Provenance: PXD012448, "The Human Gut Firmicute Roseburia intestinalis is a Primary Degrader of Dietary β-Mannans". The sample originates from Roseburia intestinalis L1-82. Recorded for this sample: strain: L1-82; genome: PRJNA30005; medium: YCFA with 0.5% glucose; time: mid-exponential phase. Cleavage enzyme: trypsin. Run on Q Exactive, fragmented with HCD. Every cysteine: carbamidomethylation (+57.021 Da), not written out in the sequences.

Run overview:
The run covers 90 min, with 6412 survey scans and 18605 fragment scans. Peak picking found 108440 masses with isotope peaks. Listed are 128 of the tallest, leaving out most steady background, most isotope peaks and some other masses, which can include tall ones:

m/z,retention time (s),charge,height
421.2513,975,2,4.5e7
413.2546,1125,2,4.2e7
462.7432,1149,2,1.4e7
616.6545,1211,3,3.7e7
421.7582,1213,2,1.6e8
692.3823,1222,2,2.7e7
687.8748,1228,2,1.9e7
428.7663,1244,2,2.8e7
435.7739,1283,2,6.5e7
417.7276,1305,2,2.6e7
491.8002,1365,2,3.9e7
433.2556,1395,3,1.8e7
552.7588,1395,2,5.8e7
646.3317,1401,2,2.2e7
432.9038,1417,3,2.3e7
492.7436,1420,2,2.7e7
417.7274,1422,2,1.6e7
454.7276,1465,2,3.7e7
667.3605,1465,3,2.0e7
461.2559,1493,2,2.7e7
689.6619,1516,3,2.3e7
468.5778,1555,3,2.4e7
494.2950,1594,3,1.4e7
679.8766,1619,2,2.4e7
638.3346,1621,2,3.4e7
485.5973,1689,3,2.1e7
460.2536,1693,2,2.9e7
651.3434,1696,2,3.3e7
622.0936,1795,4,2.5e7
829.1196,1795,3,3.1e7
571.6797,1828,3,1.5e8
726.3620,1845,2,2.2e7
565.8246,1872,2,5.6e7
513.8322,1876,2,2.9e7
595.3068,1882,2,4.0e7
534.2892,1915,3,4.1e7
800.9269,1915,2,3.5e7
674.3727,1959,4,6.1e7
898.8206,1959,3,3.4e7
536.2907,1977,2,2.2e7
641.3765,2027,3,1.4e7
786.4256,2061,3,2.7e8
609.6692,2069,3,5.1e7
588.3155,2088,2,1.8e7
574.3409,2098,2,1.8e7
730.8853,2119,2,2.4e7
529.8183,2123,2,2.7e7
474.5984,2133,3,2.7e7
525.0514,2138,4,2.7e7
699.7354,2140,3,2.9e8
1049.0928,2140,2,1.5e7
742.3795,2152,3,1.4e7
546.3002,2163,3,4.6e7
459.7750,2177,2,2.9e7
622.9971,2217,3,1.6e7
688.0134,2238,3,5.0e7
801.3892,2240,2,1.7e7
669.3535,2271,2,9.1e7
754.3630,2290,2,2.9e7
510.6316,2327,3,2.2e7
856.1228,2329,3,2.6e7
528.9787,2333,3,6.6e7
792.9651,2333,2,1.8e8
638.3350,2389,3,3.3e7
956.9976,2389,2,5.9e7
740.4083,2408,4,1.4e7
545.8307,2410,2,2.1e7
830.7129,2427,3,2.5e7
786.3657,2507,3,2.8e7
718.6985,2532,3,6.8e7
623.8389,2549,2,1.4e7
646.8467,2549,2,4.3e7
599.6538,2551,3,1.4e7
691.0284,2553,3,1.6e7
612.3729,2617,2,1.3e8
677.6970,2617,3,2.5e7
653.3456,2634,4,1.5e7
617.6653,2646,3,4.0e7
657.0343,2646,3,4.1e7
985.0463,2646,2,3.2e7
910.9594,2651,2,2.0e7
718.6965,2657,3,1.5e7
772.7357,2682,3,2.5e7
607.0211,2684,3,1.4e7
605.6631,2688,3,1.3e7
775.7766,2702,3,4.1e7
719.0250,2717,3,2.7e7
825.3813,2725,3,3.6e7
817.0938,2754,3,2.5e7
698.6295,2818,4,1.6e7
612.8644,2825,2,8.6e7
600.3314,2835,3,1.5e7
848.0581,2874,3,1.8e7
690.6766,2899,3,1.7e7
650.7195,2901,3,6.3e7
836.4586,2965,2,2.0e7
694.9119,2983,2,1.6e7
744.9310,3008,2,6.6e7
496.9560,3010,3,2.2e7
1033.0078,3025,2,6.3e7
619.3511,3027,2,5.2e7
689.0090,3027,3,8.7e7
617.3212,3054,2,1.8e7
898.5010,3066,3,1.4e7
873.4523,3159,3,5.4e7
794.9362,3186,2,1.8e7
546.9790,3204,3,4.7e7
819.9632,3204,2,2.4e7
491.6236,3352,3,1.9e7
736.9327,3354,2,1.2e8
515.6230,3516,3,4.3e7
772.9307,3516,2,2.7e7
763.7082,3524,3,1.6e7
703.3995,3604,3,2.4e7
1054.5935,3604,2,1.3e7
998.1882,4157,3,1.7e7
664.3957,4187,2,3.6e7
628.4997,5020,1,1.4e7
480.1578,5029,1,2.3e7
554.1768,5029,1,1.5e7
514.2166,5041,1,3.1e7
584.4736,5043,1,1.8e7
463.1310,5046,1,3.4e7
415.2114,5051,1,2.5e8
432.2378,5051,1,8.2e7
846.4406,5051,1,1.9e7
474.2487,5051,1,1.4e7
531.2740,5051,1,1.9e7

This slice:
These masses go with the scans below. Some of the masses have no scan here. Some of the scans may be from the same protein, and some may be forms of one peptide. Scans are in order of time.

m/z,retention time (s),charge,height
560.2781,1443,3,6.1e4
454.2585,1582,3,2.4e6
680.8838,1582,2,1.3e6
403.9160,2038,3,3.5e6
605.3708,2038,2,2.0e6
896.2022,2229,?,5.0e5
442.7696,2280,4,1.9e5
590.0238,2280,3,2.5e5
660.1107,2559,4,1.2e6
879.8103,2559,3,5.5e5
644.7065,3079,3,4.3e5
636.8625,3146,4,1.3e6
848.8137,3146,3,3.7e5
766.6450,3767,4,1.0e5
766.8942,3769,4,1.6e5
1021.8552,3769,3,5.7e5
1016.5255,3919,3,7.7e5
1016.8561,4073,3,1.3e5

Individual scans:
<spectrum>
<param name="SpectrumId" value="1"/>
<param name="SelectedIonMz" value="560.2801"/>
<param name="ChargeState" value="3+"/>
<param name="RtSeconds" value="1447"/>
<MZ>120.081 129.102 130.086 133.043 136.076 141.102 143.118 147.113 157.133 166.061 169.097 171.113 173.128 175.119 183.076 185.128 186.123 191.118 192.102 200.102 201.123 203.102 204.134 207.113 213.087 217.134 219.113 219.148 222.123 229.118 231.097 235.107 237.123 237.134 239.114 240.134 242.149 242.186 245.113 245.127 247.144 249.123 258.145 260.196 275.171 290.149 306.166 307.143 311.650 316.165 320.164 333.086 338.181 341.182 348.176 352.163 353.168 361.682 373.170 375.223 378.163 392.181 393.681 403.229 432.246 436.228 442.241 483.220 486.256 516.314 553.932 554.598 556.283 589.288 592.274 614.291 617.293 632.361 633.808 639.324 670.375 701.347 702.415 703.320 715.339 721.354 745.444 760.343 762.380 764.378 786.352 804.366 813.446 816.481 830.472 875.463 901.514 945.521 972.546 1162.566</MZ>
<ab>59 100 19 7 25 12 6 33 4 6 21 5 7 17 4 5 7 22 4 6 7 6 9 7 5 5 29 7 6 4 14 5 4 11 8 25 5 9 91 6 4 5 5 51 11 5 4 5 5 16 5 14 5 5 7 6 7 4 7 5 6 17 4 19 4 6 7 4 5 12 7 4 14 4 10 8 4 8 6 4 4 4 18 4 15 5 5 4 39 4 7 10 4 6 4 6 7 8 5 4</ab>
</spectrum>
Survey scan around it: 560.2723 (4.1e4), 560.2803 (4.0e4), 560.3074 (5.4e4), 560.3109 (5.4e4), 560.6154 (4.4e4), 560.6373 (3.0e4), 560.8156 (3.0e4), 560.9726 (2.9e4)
Interpreted peaks:
129.102 → y(1)-H2O
130.086 → y(1)-NH3
133.043 → imm. C(cam)
147.113 → y(1)
242.186 → y(2)-H2O
260.196 → y(2)
352.163 → b(6)(2+)
375.223 → y(3)
393.681 → b(7)-H2O(2+)
432.246 → y(4)
442.241 → b(4)
554.598 → p-NH3(3+)
556.283 → b(5)
592.274 → y(5)
639.324 → b(6)-CH4SO
703.320 → b(6)
762.380 → y(7)
786.352 → b(7)-H2O
804.366 → b(7)
875.463 → y(8)
What it could be:
  GRLDNM[Oxidation]TIGLCGDLK (very high, 99%)
Protein: Aspartate carbamoyltransferase (pyrB, A0AAQ2UB41)
Probable second peptide in the scan: EKTEFVEAIKEDIK [z=3] - b(2) 258.145, y(5) 632.361, y(6) 745.444, y(7) 816.481, y(8) 945.521

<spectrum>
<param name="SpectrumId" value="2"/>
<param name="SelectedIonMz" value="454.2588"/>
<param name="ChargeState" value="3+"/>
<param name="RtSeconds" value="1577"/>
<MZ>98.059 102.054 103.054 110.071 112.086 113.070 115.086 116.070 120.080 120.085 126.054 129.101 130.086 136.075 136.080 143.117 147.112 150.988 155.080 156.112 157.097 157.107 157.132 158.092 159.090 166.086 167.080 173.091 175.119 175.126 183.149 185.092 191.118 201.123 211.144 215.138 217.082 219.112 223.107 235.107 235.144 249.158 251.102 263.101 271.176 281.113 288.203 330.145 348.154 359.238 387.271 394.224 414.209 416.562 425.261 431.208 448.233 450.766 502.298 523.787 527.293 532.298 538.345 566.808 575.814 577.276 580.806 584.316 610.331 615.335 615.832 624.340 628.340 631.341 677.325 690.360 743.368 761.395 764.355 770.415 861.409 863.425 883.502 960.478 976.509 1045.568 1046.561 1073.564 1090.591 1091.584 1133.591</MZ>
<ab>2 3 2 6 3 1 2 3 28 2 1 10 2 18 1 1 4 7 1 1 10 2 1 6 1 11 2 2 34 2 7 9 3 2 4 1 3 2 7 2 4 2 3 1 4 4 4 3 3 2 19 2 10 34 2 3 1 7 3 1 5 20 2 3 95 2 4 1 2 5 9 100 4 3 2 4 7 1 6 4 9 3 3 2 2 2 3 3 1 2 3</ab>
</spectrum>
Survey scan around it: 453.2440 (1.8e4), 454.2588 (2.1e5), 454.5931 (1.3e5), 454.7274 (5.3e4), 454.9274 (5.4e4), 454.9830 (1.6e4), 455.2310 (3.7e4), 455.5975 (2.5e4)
Interpreted peaks:
102.054 → imm. E
112.086 → imm. R-NH3
136.075 → imm. Y
157.097 → int. PS-CO
157.107 → y(1)-H2O
158.092 → y(1)-NH3
167.080 → int. PS-H2O
175.119 → y(1)
183.149 → a(2)
185.092 → int. PS
211.144 → b(2)
223.107 → int. SY-CO
251.102 → int. SY
271.176 → y(2)-NH3
288.203 → y(2)
330.145 → int. PSY-H2O
348.154 → int. PSY
387.271 → y(3)
394.224 → y(6)(2+)
416.562 → y(10)(3+)
450.766 → y(7)(2+)
502.298 → y(4)
523.787 → y(8)-NH3(2+)
532.298 → y(8)(2+)
566.808 → y(9)-H2O(2+)
575.814 → y(9)(2+)
615.335 → y(10)-H2O(2+)
615.832 → y(10)-NH3(2+)
624.340 → y(10)(2+)
631.341 → y(5)
770.415 → y(6)-NH3
883.502 → y(7)-NH3
1045.568 → y(8)-H2O
1046.561 → y(8)-NH3
1073.564 → b(9)
1133.591 → y(9)-NH3
What it could be:
  IPSYIREDVLR (very high, 99%)
Protein: Aspartate carbamoyltransferase (pyrB, A0AAQ2UB41)
Probable second peptide in the scan: RAADLTDF [z=2] - y(1) 166.086, y(2) 281.113, b(4) 414.209, b(5) 527.293, b(6) 628.340, b(7) 743.368

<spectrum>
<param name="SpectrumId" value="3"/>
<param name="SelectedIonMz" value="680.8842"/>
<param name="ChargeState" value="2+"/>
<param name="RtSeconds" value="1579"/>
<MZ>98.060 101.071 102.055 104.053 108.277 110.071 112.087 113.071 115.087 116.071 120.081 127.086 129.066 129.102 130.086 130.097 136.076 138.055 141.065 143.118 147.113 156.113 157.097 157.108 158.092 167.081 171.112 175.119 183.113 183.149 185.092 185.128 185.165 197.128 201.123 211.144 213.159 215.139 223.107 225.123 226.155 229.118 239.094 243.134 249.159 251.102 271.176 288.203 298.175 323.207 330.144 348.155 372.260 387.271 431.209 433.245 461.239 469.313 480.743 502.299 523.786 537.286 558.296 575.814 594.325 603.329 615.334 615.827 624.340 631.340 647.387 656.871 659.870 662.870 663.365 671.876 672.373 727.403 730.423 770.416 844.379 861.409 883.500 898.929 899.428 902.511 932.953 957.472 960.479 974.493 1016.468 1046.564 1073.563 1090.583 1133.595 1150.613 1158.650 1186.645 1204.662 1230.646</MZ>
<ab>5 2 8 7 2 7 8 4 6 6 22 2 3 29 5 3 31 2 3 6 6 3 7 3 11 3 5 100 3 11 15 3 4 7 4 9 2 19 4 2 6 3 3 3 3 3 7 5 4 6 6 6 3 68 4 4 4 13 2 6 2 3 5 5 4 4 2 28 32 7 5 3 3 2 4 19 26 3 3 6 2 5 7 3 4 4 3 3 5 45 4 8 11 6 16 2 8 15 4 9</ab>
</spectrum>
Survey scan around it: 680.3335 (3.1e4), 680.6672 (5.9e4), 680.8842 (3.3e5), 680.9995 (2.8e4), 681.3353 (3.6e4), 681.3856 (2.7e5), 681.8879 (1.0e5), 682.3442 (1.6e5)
Same neutral mass as scan 2, in a different charge state and at about the same time. The peaks in common include that scan's b(9), y(1), y(2), y(3), y(4), y(5), y(9)(2+) and y(10)(2+).
Interpreted peaks:
102.055 → imm. E
112.087 → imm. R-NH3
136.076 → imm. Y
157.097 → int. PS-CO
157.108 → y(1)-H2O
158.092 → y(1)-NH3
167.081 → int. PS-H2O
175.119 → y(1)
183.149 → a(2)
185.092 → int. PS
185.165 → int. VL-CO
211.144 → b(2)
213.159 → int. VL
223.107 → int. SY-CO
251.102 → int. SY
271.176 → y(2)-NH3
288.203 → y(2)
298.175 → b(3)
330.144 → int. PSY-H2O
348.155 → int. PSY
387.271 → y(3)
433.245 → a(4)
461.239 → b(4)
502.299 → y(4)
523.786 → y(8)-NH3(2+)
537.286 → b(9)(2+)
575.814 → y(9)(2+)
615.334 → y(10)-H2O(2+)
615.827 → y(10)-NH3(2+)
624.340 → y(10)(2+)
631.340 → y(5)
671.876 → p-H2O(2+)
672.373 → p-NH3(2+)
730.423 → b(6)
770.416 → y(6)-NH3
883.500 → y(7)-NH3
957.472 → b(8)-NH3
974.493 → b(8)
1046.564 → y(8)-NH3
1073.563 → b(9)
1133.595 → y(9)-NH3
1150.613 → y(9)
1158.650 → a(10)
1186.645 → b(10)
1230.646 → y(10)-NH3
What it could be:
  IPSYIREDVLR (very high, 99%)
Protein: Aspartate carbamoyltransferase (pyrB, A0AAQ2UB41)

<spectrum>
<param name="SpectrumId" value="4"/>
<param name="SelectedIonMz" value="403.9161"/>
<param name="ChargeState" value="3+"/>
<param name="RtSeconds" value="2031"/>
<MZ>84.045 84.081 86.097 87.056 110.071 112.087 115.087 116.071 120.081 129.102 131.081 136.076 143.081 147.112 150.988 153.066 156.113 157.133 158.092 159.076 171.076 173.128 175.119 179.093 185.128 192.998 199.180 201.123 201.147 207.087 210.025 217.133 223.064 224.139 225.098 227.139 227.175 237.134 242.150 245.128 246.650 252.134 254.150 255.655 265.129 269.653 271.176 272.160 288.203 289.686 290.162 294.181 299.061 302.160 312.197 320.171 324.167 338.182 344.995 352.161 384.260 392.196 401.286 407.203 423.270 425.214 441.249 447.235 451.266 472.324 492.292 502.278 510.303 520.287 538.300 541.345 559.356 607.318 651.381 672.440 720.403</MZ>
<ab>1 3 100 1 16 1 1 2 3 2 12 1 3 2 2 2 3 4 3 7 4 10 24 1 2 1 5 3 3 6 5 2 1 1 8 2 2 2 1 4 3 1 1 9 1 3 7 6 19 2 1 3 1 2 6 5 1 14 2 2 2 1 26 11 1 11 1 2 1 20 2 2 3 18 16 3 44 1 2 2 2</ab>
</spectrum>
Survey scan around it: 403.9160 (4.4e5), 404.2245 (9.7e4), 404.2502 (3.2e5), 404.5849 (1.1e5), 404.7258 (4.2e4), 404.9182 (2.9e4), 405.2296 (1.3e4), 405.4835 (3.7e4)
Interpreted peaks:
86.097 → imm. L/I
110.071 → imm. H
112.087 → imm. R-NH3
131.081 → int. SA-CO
157.133 → int. AL-CO
158.092 → y(1)-NH3
159.076 → int. SA
173.128 → a(2)
175.119 → y(1)
185.128 → int. AL
199.180 → int. LI-CO
201.123 → b(2)
201.147 → y(3)(2+)
207.087 → int. HS-H2O
225.098 → int. HS
227.175 → int. LI
237.134 → int. VH
254.150 → int. ISA-H2O
269.653 → b(5)(2+)
271.176 → y(2)-NH3
272.160 → int. ISA
288.203 → y(2)
320.171 → b(3)-H2O
324.167 → int. VHS
338.182 → b(3)
384.260 → y(3)-NH3
401.286 → y(3)
407.203 → b(4)-H2O
425.214 → b(4)
451.266 → int. HSLI
472.324 → y(4)
510.303 → a(5)
520.287 → b(5)-H2O
538.300 → b(5)
541.345 → y(5)-H2O
559.356 → y(5)
651.381 → b(6)
672.440 → y(6)
720.403 → b(7)-H2O
What it could be:
  TVHSLISALIR (very high, 99%)
Protein: Aspartate carbamoyltransferase (pyrB, A0AAQ2UB41)

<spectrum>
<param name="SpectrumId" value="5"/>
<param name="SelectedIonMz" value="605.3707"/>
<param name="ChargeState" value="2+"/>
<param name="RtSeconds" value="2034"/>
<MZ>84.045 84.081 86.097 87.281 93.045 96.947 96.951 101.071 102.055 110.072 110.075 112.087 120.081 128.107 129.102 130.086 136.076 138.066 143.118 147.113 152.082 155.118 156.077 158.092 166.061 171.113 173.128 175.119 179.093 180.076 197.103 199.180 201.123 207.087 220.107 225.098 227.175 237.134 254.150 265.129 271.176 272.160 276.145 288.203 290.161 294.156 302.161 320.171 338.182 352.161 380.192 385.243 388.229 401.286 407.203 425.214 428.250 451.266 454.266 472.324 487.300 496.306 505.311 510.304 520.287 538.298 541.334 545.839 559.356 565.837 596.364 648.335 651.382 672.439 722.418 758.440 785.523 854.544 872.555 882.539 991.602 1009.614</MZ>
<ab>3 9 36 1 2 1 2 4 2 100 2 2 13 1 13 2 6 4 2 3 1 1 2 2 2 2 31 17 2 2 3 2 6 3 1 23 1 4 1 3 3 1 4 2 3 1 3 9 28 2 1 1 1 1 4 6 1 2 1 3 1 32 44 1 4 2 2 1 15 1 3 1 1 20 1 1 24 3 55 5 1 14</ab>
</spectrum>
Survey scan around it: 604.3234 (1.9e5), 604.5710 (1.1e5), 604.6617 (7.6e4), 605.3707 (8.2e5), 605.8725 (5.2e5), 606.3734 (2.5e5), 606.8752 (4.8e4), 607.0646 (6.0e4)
Same neutral mass as scan 4, in a different charge state and at about the same time. The peaks in common include that scan's b(5), b(6), y(1), y(2), y(3), y(4), y(5) and y(6).
Interpreted peaks:
86.097 → imm. L/I
110.072 → imm. H
112.087 → imm. R-NH3
158.092 → y(1)-NH3
173.128 → a(2)
175.119 → y(1)
197.103 → int. HS-CO
199.180 → int. LI-CO
201.123 → b(2)
207.087 → int. HS-H2O
225.098 → int. HS
227.175 → int. LI
237.134 → int. VH
254.150 → int. ISA-H2O
271.176 → y(2)-NH3
272.160 → int. ISA
288.203 → y(2)
320.171 → b(3)-H2O
338.182 → b(3)
385.243 → int. LISA
401.286 → y(3)
407.203 → b(4)-H2O
425.214 → b(4)
451.266 → int. HSLI
472.324 → y(4)
496.306 → y(9)-H2O(2+)
505.311 → y(9)(2+)
510.304 → a(5)
520.287 → b(5)-H2O
538.298 → b(5)
545.839 → y(10)-H2O(2+)
559.356 → y(5)
596.364 → p-H2O(2+)
651.382 → b(6)
672.439 → y(6)
785.523 → y(7)
854.544 → y(8)-H2O
872.555 → y(8)
991.602 → y(9)-H2O
1009.614 → y(9)
What it could be:
  TVHSLISALIR (very high, 99%)
Protein: Aspartate carbamoyltransferase (pyrB, A0AAQ2UB41)

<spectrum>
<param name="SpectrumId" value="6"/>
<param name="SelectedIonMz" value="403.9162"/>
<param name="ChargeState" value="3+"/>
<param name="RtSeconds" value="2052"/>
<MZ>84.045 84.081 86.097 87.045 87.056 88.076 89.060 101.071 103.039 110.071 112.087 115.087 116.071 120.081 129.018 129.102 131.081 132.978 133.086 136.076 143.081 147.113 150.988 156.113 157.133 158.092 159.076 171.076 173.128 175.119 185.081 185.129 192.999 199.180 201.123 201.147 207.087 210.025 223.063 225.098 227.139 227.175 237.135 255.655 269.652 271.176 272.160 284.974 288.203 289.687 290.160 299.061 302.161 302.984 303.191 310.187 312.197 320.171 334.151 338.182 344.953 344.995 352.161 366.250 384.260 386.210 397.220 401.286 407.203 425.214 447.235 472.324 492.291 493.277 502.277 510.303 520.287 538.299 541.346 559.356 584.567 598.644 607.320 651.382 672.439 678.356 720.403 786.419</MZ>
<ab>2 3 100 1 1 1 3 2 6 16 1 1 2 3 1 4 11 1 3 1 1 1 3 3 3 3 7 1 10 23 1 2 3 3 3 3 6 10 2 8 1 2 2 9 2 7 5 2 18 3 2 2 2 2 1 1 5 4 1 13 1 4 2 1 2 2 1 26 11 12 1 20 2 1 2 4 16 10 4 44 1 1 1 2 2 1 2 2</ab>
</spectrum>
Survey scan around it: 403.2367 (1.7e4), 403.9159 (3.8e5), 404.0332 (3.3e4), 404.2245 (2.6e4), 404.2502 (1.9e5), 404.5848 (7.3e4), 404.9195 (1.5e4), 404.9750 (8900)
The same neutral mass as scan 5, at another charge and at about the same time. Shared peaks include that scan's b(5), b(6), y(1), y(2), y(3), y(4), y(5) and y(6).
Interpreted peaks:
86.097 → imm. L/I
110.071 → imm. H
112.087 → imm. R-NH3
131.081 → int. SA-CO
157.133 → int. AL-CO
158.092 → y(1)-NH3
159.076 → int. SA
173.128 → a(2)
175.119 → y(1)
185.129 → int. AL
199.180 → int. LI-CO
201.123 → b(2)
201.147 → y(3)(2+)
207.087 → int. HS-H2O
225.098 → int. HS
227.175 → int. LI
237.135 → int. VH
269.652 → b(5)(2+)
271.176 → y(2)-NH3
272.160 → int. ISA
288.203 → y(2)
310.187 → a(3)
320.171 → b(3)-H2O
338.182 → b(3)
384.260 → y(3)-NH3
397.220 → a(4)
401.286 → y(3)
407.203 → b(4)-H2O
425.214 → b(4)
472.324 → y(4)
510.303 → a(5)
520.287 → b(5)-H2O
538.299 → b(5)
541.346 → y(5)-H2O
559.356 → y(5)
651.382 → b(6)
672.439 → y(6)
720.403 → b(7)-H2O
What it could be:
  TVHSLISALIR (very high, 99%)
Protein: Aspartate carbamoyltransferase (pyrB, A0AAQ2UB41)

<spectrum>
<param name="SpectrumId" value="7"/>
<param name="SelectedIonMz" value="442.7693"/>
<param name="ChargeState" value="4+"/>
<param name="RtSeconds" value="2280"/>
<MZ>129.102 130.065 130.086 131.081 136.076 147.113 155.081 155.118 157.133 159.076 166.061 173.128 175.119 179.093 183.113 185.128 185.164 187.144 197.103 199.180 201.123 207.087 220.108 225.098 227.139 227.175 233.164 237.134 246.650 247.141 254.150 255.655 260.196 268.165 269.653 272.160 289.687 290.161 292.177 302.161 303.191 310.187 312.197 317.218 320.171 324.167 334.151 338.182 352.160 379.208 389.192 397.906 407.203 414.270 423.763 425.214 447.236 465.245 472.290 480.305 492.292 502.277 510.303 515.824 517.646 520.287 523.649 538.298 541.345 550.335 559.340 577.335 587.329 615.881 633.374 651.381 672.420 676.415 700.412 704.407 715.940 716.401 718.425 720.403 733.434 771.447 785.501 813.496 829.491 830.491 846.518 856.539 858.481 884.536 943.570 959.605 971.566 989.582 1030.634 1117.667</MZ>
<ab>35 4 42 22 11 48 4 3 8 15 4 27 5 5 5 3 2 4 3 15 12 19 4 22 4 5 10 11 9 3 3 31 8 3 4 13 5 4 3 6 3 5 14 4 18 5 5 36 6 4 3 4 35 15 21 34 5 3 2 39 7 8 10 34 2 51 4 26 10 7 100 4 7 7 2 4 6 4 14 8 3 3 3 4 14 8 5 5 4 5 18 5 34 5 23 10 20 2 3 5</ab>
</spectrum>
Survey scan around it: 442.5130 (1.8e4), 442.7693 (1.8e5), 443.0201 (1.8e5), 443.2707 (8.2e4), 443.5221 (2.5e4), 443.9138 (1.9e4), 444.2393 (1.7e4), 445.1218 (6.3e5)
Against scan 5, this peptide measures about 558.32 Da heavier. Shared peaks include that scan's b(2), b(3), b(4), b(5) and b(6). Shifted by that mass: scan 5's y(1) to 733.434 (y(6) here), y(2) to 846.518 (y(7) here), y(3) to 959.605 (y(8) here), y(4) to 1030.634 (y(9) here), y(5) to 1117.667 (y(10) here).
Interpreted peaks:
129.102 → y(1)-H2O
130.086 → y(1)-NH3
131.081 → int. SA-CO
136.076 → imm. Y
147.113 → y(1)
155.081 → int. PG
157.133 → int. AL-CO
159.076 → int. SA
173.128 → a(2)
183.113 → b(2)-H2O
185.128 → int. AL
197.103 → int. HS-CO
199.180 → int. LI-CO
201.123 → b(2)
207.087 → int. HS-H2O
225.098 → int. HS
227.175 → int. LI
237.134 → int. VH
254.150 → int. ISA-H2O
260.196 → y(2)
268.165 → int. PGI
269.653 → b(5)(2+)
272.160 → int. ISA
310.187 → a(3)
317.218 → y(3)
320.171 → b(3)-H2O
324.167 → int. VHS
338.182 → b(3)
407.203 → b(4)-H2O
414.270 → y(4)
423.763 → y(7)(2+)
425.214 → b(4)
480.305 → y(8)(2+)
510.303 → a(5)
515.824 → y(9)(2+)
520.287 → b(5)-H2O
538.298 → b(5)
550.335 → y(10)-H2O(2+)
559.340 → y(10)(2+)
577.335 → y(5)
615.881 → y(11)(2+)
633.374 → b(6)-H2O
651.381 → b(6)
672.420 → y(12)(2+)
715.940 → y(13)(2+)
716.401 → y(6)-NH3
720.403 → b(7)-H2O
733.434 → y(6)
829.491 → y(7)-NH3
846.518 → y(7)
959.605 → y(8)
1030.634 → y(9)
1117.667 → y(10)
What it could be:
  TVHSLISALIRYPGIK (very high, 99%)
Protein: Aspartate carbamoyltransferase (pyrB, A0AAQ2UB41)

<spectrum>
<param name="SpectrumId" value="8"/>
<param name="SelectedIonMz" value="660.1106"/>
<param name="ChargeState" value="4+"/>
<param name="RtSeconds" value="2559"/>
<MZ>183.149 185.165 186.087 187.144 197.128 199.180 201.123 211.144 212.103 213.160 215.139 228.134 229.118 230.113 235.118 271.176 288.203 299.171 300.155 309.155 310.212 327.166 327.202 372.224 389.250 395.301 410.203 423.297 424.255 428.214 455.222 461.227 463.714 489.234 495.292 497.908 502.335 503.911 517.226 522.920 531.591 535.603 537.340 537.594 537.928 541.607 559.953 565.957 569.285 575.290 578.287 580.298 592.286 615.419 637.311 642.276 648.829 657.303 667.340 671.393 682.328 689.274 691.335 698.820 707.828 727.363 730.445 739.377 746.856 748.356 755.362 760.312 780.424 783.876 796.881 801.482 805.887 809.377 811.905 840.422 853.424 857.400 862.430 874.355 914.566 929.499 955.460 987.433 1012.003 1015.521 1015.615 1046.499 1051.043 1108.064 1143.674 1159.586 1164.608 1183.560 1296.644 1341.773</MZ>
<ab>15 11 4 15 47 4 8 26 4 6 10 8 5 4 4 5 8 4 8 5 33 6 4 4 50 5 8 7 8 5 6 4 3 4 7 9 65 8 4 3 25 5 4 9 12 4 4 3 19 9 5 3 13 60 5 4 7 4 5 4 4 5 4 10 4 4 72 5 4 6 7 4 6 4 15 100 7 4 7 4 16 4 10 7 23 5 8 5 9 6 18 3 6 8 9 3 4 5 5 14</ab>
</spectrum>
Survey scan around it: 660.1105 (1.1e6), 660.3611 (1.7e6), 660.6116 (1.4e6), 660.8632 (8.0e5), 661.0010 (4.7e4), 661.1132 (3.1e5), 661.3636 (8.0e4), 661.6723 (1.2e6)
Interpreted peaks:
183.149 → a(2)
185.165 → int. VI-CO
186.087 → int. NA
187.144 → int. TL-CO
197.128 → int. PV
201.123 → int. DL-CO
211.144 → b(2)
212.103 → int. TQ-H2O
213.160 → int. VI
215.139 → int. TL
228.134 → int. IN
229.118 → int. DL
230.113 → int. TQ
235.118 → int. HP
271.176 → y(2)-NH3
288.203 → y(2)
299.171 → int. INA
300.155 → int. LAD
309.155 → int. PTQ-H2O
310.212 → b(3)
327.166 → int. PTQ
327.202 → int. VIN
372.224 → y(3)-NH3
389.250 → y(3)
395.301 → a(4)
423.297 → b(4)
424.255 → int. PVIN
428.214 → int. PTQT
495.292 → int. PVINA
502.335 → y(4)
537.340 → b(5)
541.607 → b(16)(3+)
575.290 → b(17)(3+)
580.298 → b(12)(2+)
615.419 → y(5)
648.829 → b(13)(2+)
671.393 → y(12)(2+)
730.445 → y(6)
780.424 → b(8)
801.482 → y(7)
811.905 → b(16)(2+)
853.424 → b(17)-H2O(2+)
862.430 → b(17)(2+)
914.566 → y(8)
929.499 → y(17)(2+)
1012.003 → b(20)(2+)
1015.521 → y(19)(2+)
1015.615 → y(9)
1051.043 → y(20)(2+)
1108.064 → y(21)(2+)
1143.674 → y(10)
1159.586 → b(12)
1164.608 → y(22)(2+)
1296.644 → b(13)
1341.773 → y(12)
What it could be:
  IPVINAGDGGHQHPTQTLADLLTIR (very high, 99%)
Protein: Aspartate carbamoyltransferase (pyrB, A0AAQ2UB41)

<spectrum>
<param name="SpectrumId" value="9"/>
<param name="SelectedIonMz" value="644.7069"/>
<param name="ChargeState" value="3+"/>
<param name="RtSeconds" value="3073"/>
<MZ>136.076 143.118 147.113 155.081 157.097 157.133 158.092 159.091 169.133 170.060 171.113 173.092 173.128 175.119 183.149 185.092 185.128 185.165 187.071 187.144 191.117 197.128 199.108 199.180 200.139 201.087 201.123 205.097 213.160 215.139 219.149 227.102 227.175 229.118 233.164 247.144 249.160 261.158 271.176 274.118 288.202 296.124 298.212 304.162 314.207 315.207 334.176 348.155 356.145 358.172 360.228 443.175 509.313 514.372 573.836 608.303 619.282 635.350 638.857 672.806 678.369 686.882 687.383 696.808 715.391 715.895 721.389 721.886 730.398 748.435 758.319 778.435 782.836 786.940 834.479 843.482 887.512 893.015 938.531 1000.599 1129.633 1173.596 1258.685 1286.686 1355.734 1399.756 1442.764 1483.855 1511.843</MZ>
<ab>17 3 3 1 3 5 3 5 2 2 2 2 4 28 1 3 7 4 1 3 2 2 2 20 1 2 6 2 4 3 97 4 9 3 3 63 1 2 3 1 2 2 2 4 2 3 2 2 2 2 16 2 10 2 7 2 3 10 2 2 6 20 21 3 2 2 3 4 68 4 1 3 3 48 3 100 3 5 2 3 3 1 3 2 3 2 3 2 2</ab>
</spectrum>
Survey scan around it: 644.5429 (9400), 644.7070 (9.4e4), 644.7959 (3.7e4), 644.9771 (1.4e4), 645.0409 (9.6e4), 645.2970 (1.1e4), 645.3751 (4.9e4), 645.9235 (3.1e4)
Interpreted peaks:
136.076 → imm. Y
157.097 → int. SP-CO
158.092 → y(1)-NH3
173.128 → int. IS-CO
175.119 → y(1)
185.092 → int. SP
185.165 → int. VL-CO
199.108 → int. PE-CO
199.180 → int. LI-CO
201.123 → int. IS
213.160 → int. VL
219.149 → a(2)
227.102 → int. PE
227.175 → int. LI
247.144 → b(2)
271.176 → y(2)-NH3
288.202 → y(2)
314.207 → int. LIS
348.155 → int. PSY
356.145 → int. PEE
360.228 → b(3)
443.175 → int. SPEE
509.313 → y(8)(2+)
573.836 → y(9)(2+)
635.350 → y(5)
678.369 → y(11)-NH3(2+)
686.882 → y(11)(2+)
687.383 → y(11)(2+) M+1
721.389 → y(12)-H2O(2+)
721.886 → y(12)-NH3(2+)
730.398 → y(12)(2+)
748.435 → y(6)
786.940 → y(13)(2+)
834.479 → y(14)-H2O(2+)
843.482 → y(14)(2+)
887.512 → y(7)-NH3
893.015 → y(15)(2+)
1000.599 → y(8)-NH3
1129.633 → y(9)-NH3
1258.685 → y(10)-NH3
1355.734 → y(11)-NH3
1442.764 → y(12)-NH3
What it could be:
  FVLISPEELRIPSYIR (very high, 99%)
Protein: Aspartate carbamoyltransferase (pyrB, A0AAQ2UB41)

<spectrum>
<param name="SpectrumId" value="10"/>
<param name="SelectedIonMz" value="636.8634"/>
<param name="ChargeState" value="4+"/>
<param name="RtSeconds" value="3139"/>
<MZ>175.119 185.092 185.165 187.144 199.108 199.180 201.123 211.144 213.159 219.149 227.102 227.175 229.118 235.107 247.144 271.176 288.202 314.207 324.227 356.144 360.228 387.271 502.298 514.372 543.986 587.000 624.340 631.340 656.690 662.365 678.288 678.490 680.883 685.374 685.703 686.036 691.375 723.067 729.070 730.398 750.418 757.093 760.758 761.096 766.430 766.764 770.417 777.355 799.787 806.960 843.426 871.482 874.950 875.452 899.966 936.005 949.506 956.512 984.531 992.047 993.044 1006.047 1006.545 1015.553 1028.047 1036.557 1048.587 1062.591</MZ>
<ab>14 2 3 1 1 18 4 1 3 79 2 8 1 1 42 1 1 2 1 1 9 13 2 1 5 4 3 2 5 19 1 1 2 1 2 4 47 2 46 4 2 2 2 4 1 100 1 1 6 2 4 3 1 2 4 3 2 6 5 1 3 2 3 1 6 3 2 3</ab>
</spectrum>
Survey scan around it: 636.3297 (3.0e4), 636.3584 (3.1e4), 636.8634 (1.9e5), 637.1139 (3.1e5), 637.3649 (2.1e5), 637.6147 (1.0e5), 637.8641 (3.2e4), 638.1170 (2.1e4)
Against scan 9, the neutral mass is about 612.33 Da heavier. Recurring here: scan 9's b(2), b(3), y(1) and y(2). Moved by the same mass, divided by the ion's charge: that scan's y(11)(2+) to 993.044 (y(16)(2+) here), y(12)(2+) to 1036.557 (y(17)(2+) here).
Interpreted peaks:
175.119 → y(1)
185.092 → int. SP
185.165 → int. VL-CO
199.108 → int. PE-CO
199.180 → int. LI-CO
201.123 → int. IS
211.144 → int. IP
213.159 → int. VL
219.149 → a(2)
227.102 → int. PE
227.175 → int. LI
247.144 → b(2)
271.176 → y(2)-NH3
288.202 → y(2)
314.207 → int. LIS
356.144 → int. PEE
360.228 → b(3)
387.271 → y(3)
502.298 → y(4)
543.986 → y(13)(3+)
587.000 → y(14)(3+)
624.340 → y(10)(2+)
631.340 → y(5)
662.365 → y(16)(3+)
680.883 → y(11)(2+)
691.375 → y(17)(3+)
729.070 → y(18)(3+)
750.418 → y(12)-NH3(2+)
766.764 → y(19)(3+)
770.417 → y(6)-NH3
799.787 → y(20)(3+)
806.960 → y(13)-NH3(2+)
871.482 → y(14)-NH3(2+)
936.005 → y(15)-NH3(2+)
984.531 → y(16)-NH3(2+)
993.044 → y(16)(2+)
1028.047 → y(17)-NH3(2+)
1036.557 → y(17)(2+)
What it could be:
  FVLISPEELRIPSYIREDVLR (very high, 99%)
Protein: Aspartate carbamoyltransferase (pyrB, A0AAQ2UB41)

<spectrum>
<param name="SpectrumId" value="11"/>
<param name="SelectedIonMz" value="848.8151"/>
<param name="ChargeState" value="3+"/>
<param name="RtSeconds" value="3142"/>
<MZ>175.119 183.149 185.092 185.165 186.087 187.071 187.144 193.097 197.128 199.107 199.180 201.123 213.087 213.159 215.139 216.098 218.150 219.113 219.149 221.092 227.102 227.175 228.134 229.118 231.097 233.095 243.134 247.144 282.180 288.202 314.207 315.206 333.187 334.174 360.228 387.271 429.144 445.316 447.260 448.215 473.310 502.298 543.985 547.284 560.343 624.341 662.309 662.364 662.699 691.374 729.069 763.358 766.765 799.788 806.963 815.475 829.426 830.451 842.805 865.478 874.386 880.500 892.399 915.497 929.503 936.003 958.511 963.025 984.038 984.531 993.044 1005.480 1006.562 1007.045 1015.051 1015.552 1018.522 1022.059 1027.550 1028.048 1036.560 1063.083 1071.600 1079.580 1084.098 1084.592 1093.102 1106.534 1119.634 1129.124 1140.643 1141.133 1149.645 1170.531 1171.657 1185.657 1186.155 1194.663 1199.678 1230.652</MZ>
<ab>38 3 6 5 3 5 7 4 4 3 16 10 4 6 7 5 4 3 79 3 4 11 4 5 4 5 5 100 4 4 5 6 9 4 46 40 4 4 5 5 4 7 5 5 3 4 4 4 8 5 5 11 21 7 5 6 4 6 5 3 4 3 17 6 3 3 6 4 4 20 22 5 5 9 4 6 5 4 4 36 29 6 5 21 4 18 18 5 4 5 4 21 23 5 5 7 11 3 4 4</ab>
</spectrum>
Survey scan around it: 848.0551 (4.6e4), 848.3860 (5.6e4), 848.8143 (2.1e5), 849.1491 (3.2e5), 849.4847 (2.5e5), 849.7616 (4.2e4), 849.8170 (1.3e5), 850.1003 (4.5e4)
Same neutral mass as scan 10, at another charge and at about the same time. Recurring here: that scan's y(3), y(4), y(10)(2+), y(16)(2+), y(17)(2+), y(18)(3+), y(19)(3+) and y(20)(3+).
Interpreted peaks:
175.119 → y(1)
185.092 → int. SP
185.165 → int. VL-CO
199.107 → int. PE-CO
199.180 → int. LI-CO
201.123 → int. IS
213.159 → int. VL
215.139 → int. EL-CO
219.149 → a(2)
227.102 → int. PE
227.175 → int. LI
243.134 → int. EL
247.144 → b(2)
288.202 → y(2)
314.207 → int. LIS
360.228 → b(3)
387.271 → y(3)
445.316 → a(4)
473.310 → b(4)
502.298 → y(4)
560.343 → b(5)
624.341 → y(10)(2+)
729.069 → y(18)(3+)
766.765 → y(19)(3+)
799.788 → y(20)(3+)
806.963 → y(13)-NH3(2+)
815.475 → y(13)(2+)
842.805 → p-H2O(3+)
936.003 → y(15)-NH3(2+)
984.038 → y(16)-H2O(2+)
984.531 → y(16)-NH3(2+)
993.044 → y(16)(2+)
1022.059 → b(17)(2+)
1027.550 → y(17)-H2O(2+)
1028.048 → y(17)-NH3(2+)
1036.560 → y(17)(2+)
1079.580 → b(18)(2+)
1084.098 → y(18)-H2O(2+)
1084.592 → y(18)-NH3(2+)
1093.102 → y(18)(2+)
1129.124 → b(19)(2+)
1140.643 → y(19)-H2O(2+)
1141.133 → y(19)-NH3(2+)
1149.645 → y(19)(2+)
1185.657 → b(20)(2+)
1186.155 → b(20)(2+) M+1
1230.652 → y(10)-NH3
What it could be:
  FVLISPEELRIPSYIREDVLR (very high, 99%)
Protein: Aspartate carbamoyltransferase (pyrB, A0AAQ2UB41)

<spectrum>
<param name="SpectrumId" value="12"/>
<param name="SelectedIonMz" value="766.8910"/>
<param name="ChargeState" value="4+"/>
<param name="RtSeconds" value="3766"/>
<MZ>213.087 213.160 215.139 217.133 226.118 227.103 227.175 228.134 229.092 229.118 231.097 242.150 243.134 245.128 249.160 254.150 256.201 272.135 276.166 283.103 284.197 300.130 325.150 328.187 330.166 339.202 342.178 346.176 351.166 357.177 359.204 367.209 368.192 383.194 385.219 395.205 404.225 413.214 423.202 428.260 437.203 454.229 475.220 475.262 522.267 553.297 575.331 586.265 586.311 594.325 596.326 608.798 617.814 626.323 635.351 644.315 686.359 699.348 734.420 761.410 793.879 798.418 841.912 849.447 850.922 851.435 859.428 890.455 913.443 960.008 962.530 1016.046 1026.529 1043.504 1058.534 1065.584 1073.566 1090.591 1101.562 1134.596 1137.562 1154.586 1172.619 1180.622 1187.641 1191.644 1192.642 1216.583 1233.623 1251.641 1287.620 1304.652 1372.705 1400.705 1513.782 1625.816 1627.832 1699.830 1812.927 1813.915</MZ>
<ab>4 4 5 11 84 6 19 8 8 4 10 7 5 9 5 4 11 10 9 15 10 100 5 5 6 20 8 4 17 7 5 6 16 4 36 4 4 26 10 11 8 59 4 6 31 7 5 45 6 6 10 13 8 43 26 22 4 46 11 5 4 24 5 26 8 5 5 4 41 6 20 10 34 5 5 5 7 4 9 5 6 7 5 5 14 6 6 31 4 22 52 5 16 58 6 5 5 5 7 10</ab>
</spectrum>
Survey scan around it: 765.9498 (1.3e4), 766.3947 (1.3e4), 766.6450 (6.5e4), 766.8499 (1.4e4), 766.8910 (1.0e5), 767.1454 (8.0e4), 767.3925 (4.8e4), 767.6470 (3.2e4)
Interpreted peaks:
272.135 → a(3)
276.166 → y(2)
283.103 → b(3)-NH3
300.130 → b(3)
328.187 → int. LDV
330.166 → int. TEV
339.202 → int. IPQ
342.178 → int. NNI
346.176 → int. PFT
357.177 → int. QLD
359.204 → y(3)-CH4SO
385.219 → a(4)
395.205 → b(4)-H2O
413.214 → b(4)
423.202 → y(3)
454.229 → int. PQLD
475.220 → int. PFTE
522.267 → y(4)-CH4SO
553.297 → int. PQLDV
586.265 → y(4)
594.325 → y(10)-CH4SO(2+)
617.814 → y(10)-NH3(2+)
626.323 → y(10)(2+)
635.351 → y(5)-CH4SO
699.348 → y(5)
734.420 → y(6)-CH4SO
798.418 → y(6)
841.912 → b(15)-NH3(2+)
849.447 → y(7)-CH4SO
913.443 → y(7)
962.530 → y(8)-CH4SO
1026.529 → y(8)
1090.591 → y(9)-CH4SO
1137.562 → y(9)-NH3
1154.586 → y(9)
1187.641 → y(10)-CH4SO
1233.623 → y(10)-H2O
1251.641 → y(10)
1699.830 → b(15)
1812.927 → b(16)
1813.915 → b(16) M+1
What it could be:
  ANNIPFTEVERLEDAIPQLDVLYM[Oxidation]TR isolated at M+1 (very high, 99%)
Protein: Aspartate carbamoyltransferase (pyrB, A0AAQ2UB41)

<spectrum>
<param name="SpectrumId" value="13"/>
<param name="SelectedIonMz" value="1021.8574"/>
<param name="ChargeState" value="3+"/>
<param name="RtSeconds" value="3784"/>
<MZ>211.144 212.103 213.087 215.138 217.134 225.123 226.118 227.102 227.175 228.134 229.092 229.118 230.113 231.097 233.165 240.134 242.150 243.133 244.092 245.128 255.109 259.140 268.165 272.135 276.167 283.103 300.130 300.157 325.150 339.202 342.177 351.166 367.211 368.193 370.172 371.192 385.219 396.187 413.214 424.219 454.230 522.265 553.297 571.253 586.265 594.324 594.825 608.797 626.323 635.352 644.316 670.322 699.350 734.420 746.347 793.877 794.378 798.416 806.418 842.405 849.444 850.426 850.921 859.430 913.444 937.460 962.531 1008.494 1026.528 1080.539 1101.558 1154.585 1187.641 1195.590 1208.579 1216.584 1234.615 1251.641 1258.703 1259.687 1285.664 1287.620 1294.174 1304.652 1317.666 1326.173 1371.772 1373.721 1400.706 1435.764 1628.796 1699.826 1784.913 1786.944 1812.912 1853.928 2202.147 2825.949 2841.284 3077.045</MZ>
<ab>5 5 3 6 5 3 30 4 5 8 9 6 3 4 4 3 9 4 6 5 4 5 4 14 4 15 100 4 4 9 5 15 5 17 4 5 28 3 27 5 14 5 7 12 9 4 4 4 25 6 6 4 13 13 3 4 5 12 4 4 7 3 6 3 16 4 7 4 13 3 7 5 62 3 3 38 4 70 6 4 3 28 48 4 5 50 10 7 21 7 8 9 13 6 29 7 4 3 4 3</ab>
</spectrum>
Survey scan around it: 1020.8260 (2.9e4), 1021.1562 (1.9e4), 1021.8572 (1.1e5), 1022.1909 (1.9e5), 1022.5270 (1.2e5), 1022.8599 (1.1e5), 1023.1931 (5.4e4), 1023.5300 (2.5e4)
Interpreted peaks:
211.144 → int. IP
212.103 → y(3)(2+)
213.087 → int. TE-H2O
215.138 → int. LE-CO
217.134 → int. PF-CO
225.123 → int. LE-H2O
226.118 → int. PQ
228.134 → int. NI
229.092 → int. NN
229.118 → int. EV
231.097 → int. TE
242.150 → int. QL
243.133 → int. LE
245.128 → int. PF
259.140 → y(2)-NH3
272.135 → a(3)
276.167 → y(2)
283.103 → b(3)-NH3
300.130 → b(3)
300.157 → int. DAI
339.202 → int. IPQ
342.177 → int. NNI
385.219 → a(4)
396.187 → b(4)-NH3
413.214 → b(4)
454.230 → int. PQLD
522.265 → y(4)-CH4SO
553.297 → int. PQLDV
586.265 → y(4)
594.324 → y(10)-CH4SO(2+)
594.825 → y(10)-CH4SO(2+) M+1
626.323 → y(10)(2+)
635.352 → y(5)-CH4SO
699.350 → y(5)
734.420 → y(6)-CH4SO
798.416 → y(6)
849.444 → y(7)-CH4SO
913.444 → y(7)
962.531 → y(8)-CH4SO
1026.528 → y(8)
1154.585 → y(9)
1187.641 → y(10)-CH4SO
1195.590 → y(20)-NH3(2+)
1234.615 → y(10)-NH3
1251.641 → y(10)
1294.174 → y(22)-CH4SO(2+)
1317.666 → y(22)-NH3(2+)
1326.173 → y(22)(2+)
1371.772 → y(12)-CH4SO
1373.721 → y(23)-H2O(2+)
1435.764 → y(12)
1628.796 → b(14)
1699.826 → b(15)
1784.913 → a(16)
1812.912 → b(16)
What it could be:
  ANNIPFTEVERLEDAIPQLDVLYM[Oxidation]TR (very high, 99%)
Protein: Aspartate carbamoyltransferase (pyrB, A0AAQ2UB41)

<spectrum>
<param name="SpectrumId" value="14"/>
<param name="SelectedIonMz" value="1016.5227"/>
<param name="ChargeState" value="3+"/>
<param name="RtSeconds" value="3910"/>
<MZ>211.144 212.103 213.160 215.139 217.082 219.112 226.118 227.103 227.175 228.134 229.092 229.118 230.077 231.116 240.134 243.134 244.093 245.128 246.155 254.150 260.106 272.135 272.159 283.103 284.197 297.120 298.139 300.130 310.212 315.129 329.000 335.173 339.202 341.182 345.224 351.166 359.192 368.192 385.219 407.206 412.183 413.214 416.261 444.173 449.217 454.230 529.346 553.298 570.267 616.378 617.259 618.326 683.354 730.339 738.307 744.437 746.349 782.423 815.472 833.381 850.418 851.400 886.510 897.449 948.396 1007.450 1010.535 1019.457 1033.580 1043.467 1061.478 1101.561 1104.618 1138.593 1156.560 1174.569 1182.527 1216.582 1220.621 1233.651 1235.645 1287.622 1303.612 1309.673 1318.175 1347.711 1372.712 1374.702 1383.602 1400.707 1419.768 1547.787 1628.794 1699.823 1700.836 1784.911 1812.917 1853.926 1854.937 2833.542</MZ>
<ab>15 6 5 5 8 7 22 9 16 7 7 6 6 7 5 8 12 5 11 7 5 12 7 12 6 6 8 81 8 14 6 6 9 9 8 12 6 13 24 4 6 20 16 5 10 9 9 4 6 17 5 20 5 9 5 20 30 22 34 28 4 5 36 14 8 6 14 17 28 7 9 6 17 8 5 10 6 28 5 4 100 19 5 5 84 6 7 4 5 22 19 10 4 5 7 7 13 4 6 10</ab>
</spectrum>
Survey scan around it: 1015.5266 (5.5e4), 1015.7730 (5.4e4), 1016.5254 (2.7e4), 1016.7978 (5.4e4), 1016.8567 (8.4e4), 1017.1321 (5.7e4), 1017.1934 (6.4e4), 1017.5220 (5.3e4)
Compared with scan 13, this peptide measures about 16.00 Da lighter. Shared peaks include scan 13's b(3), b(4), b(14), b(15) and b(16). Moved by the same mass: scan 13's y(4) to 570.267, y(5) to 683.354, y(6) to 782.423, y(7) to 897.449, y(8) to 1010.535.
Interpreted peaks:
272.135 → a(3)
283.103 → b(3)-NH3
300.130 → b(3)
339.202 → int. IPQ
385.219 → a(4)
407.206 → y(3)
413.214 → b(4)
454.230 → int. PQLD
553.298 → int. PQLDV
570.267 → y(4)
618.326 → y(10)(2+)
683.354 → y(5)
782.423 → y(6)
850.418 → b(15)(2+)
897.449 → y(7)
1010.535 → y(8)
1138.593 → y(9)
1235.645 → y(10)
1309.673 → y(22)-NH3(2+)
1318.175 → y(22)(2+)
1419.768 → y(12)
1628.794 → b(14)
1699.823 → b(15)
1700.836 → b(15) M+1
1784.911 → a(16)
1812.917 → b(16)
What it could be:
  ANNIPFTEVERLEDAIPQLDVLYMTR (high, 90%)
Protein: Aspartate carbamoyltransferase (pyrB, A0AAQ2UB41)

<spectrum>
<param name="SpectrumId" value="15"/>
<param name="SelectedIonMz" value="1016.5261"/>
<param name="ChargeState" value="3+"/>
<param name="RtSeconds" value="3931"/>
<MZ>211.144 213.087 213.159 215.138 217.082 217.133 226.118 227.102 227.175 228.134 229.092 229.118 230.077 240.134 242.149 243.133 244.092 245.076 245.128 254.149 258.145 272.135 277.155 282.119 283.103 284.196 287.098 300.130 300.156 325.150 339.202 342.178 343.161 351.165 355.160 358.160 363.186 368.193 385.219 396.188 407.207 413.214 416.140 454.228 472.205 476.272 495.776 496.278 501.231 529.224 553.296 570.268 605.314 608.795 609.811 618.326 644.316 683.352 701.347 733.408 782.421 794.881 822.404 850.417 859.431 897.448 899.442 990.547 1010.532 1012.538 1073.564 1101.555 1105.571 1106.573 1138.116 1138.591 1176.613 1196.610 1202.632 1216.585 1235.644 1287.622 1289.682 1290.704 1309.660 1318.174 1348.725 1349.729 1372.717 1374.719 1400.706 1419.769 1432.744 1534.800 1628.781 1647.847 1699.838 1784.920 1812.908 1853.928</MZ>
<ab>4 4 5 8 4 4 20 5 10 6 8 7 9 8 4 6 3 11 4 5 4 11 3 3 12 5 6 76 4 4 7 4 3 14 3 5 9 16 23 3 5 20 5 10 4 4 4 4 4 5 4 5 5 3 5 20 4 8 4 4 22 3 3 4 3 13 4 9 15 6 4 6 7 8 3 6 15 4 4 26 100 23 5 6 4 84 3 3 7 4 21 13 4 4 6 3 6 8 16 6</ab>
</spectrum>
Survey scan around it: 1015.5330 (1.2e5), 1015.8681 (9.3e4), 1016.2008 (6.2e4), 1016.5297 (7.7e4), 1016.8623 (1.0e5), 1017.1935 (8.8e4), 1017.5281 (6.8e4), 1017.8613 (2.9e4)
Same precursor as scan 14 and at about the same time. Shared peaks include scan 14's y(6), y(7), y(8), y(9), y(10), y(10)(2+), y(12) and y(22)(2+).
Interpreted peaks:
211.144 → int. IP
213.159 → int. VL
215.138 → int. LE-CO
217.082 → int. ED-CO
217.133 → int. PF-CO
226.118 → int. PQ
228.134 → int. NI
229.092 → int. NN
229.118 → int. EV
242.149 → int. QL
243.133 → int. LE
245.076 → int. ED
245.128 → int. PF
272.135 → a(3)
277.155 → int. LY
282.119 → b(3)-H2O
283.103 → b(3)-NH3
300.130 → b(3)
300.156 → int. DAI
339.202 → int. IPQ
342.178 → y(5)(2+)
358.160 → int. EVE
385.219 → a(4)
396.188 → b(4)-NH3
407.207 → y(3)
413.214 → b(4)
454.228 → int. PQLD
553.296 → int. PQLDV
570.268 → y(4)
609.811 → y(10)-NH3(2+)
618.326 → y(10)(2+)
683.352 → y(5)
782.421 → y(6)
850.417 → b(15)(2+)
897.448 → y(7)
1010.532 → y(8)
1138.591 → y(9)
1235.644 → y(10)
1309.660 → y(22)-NH3(2+)
1318.174 → y(22)(2+)
1348.725 → y(11)
1349.729 → y(11) M+1
1374.719 → y(23)(2+)
1419.769 → y(12)
1534.800 → y(13)
1628.781 → b(14)
1699.838 → b(15)
1784.920 → a(16)
1812.908 → b(16)
What it could be:
  ANNIPFTEVERLEDAIPQLDVLYMTR (very high, 99%)
Protein: Aspartate carbamoyltransferase (pyrB, A0AAQ2UB41)

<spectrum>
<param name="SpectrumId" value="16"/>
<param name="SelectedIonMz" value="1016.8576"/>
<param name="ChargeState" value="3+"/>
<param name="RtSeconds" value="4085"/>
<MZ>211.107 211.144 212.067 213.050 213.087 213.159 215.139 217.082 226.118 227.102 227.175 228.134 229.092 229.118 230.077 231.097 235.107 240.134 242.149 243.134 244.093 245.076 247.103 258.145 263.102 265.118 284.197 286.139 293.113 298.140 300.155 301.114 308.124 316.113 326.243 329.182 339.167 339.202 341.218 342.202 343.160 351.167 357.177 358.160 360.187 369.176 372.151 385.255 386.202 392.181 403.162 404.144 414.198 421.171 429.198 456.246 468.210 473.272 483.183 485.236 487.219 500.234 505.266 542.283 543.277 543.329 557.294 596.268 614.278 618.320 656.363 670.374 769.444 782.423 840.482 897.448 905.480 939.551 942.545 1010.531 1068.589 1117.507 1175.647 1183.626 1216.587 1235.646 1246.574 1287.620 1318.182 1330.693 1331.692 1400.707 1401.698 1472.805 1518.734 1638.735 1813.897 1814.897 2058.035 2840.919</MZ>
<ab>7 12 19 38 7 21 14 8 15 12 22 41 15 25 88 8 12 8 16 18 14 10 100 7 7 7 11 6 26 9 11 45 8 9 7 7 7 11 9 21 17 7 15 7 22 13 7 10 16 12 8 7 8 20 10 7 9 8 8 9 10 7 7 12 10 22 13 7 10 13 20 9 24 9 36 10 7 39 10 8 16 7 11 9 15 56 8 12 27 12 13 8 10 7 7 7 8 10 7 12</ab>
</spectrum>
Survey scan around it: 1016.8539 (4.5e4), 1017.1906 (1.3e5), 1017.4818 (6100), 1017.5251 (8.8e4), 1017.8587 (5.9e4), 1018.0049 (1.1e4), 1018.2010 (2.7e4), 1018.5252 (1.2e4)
Interpreted peaks:
301.114 → b(3)
386.202 → a(4)
414.198 → b(4)
618.320 → y(10)(2+)
782.423 → y(6)
897.448 → y(7)
1010.531 → y(8)
1235.646 → y(10)
1318.182 → y(22)(2+)
1331.692 → y(11)-NH3
1813.897 → b(16)
1814.897 → b(16) M+1
What it could be:
  AN[Deamidated]NIPFTEVERLEDAIPQLDVLYMTR (very low, 35%)
  ANN[Deamidated]IPFTEVERLEDAIPQLDVLYMTR (very low, 25%)
Protein: Aspartate carbamoyltransferase (pyrB, A0AAQ2UB41), if the peptide is right

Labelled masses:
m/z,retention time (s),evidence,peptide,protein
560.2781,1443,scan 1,GRLDNM[Oxidation]TIGLCGDLK,pyrB
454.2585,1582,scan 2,IPSYIREDVLR,pyrB
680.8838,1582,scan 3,IPSYIREDVLR,pyrB
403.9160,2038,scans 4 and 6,TVHSLISALIR,pyrB
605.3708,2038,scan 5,TVHSLISALIR,pyrB
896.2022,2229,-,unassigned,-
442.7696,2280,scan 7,TVHSLISALIRYPGIK,pyrB
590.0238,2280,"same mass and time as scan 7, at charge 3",TVHSLISALIRYPGIK,pyrB
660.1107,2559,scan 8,IPVINAGDGGHQHPTQTLADLLTIR,pyrB
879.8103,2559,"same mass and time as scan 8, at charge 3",IPVINAGDGGHQHPTQTLADLLTIR,pyrB
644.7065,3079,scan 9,FVLISPEELRIPSYIR,pyrB
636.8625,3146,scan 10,FVLISPEELRIPSYIREDVLR,pyrB
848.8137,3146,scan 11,FVLISPEELRIPSYIREDVLR,pyrB
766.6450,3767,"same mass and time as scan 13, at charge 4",ANNIPFTEVERLEDAIPQLDVLYM[Oxidation]TR,pyrB
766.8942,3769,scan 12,ANNIPFTEVERLEDAIPQLDVLYM[Oxidation]TR isolated at M+1,pyrB
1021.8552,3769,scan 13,ANNIPFTEVERLEDAIPQLDVLYM[Oxidation]TR,pyrB
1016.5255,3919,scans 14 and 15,ANNIPFTEVERLEDAIPQLDVLYMTR,pyrB
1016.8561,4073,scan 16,AN[Deamidated]NIPFTEVERLEDAIPQLDVLYMTR (only a guess),"pyrB, if the peptide is right"

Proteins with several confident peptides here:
- Scans 1, 2, 3, 4, 5, 6, 7, 8, 9, 10, 11, 12, 13, 14 and 15: 8 peptides of Aspartate carbamoyltransferase (pyrB, A0AAQ2UB41). These scans cover residues 117-141, 145-159 and 163-225 of its 306 residues. Scan 16 may belong here too.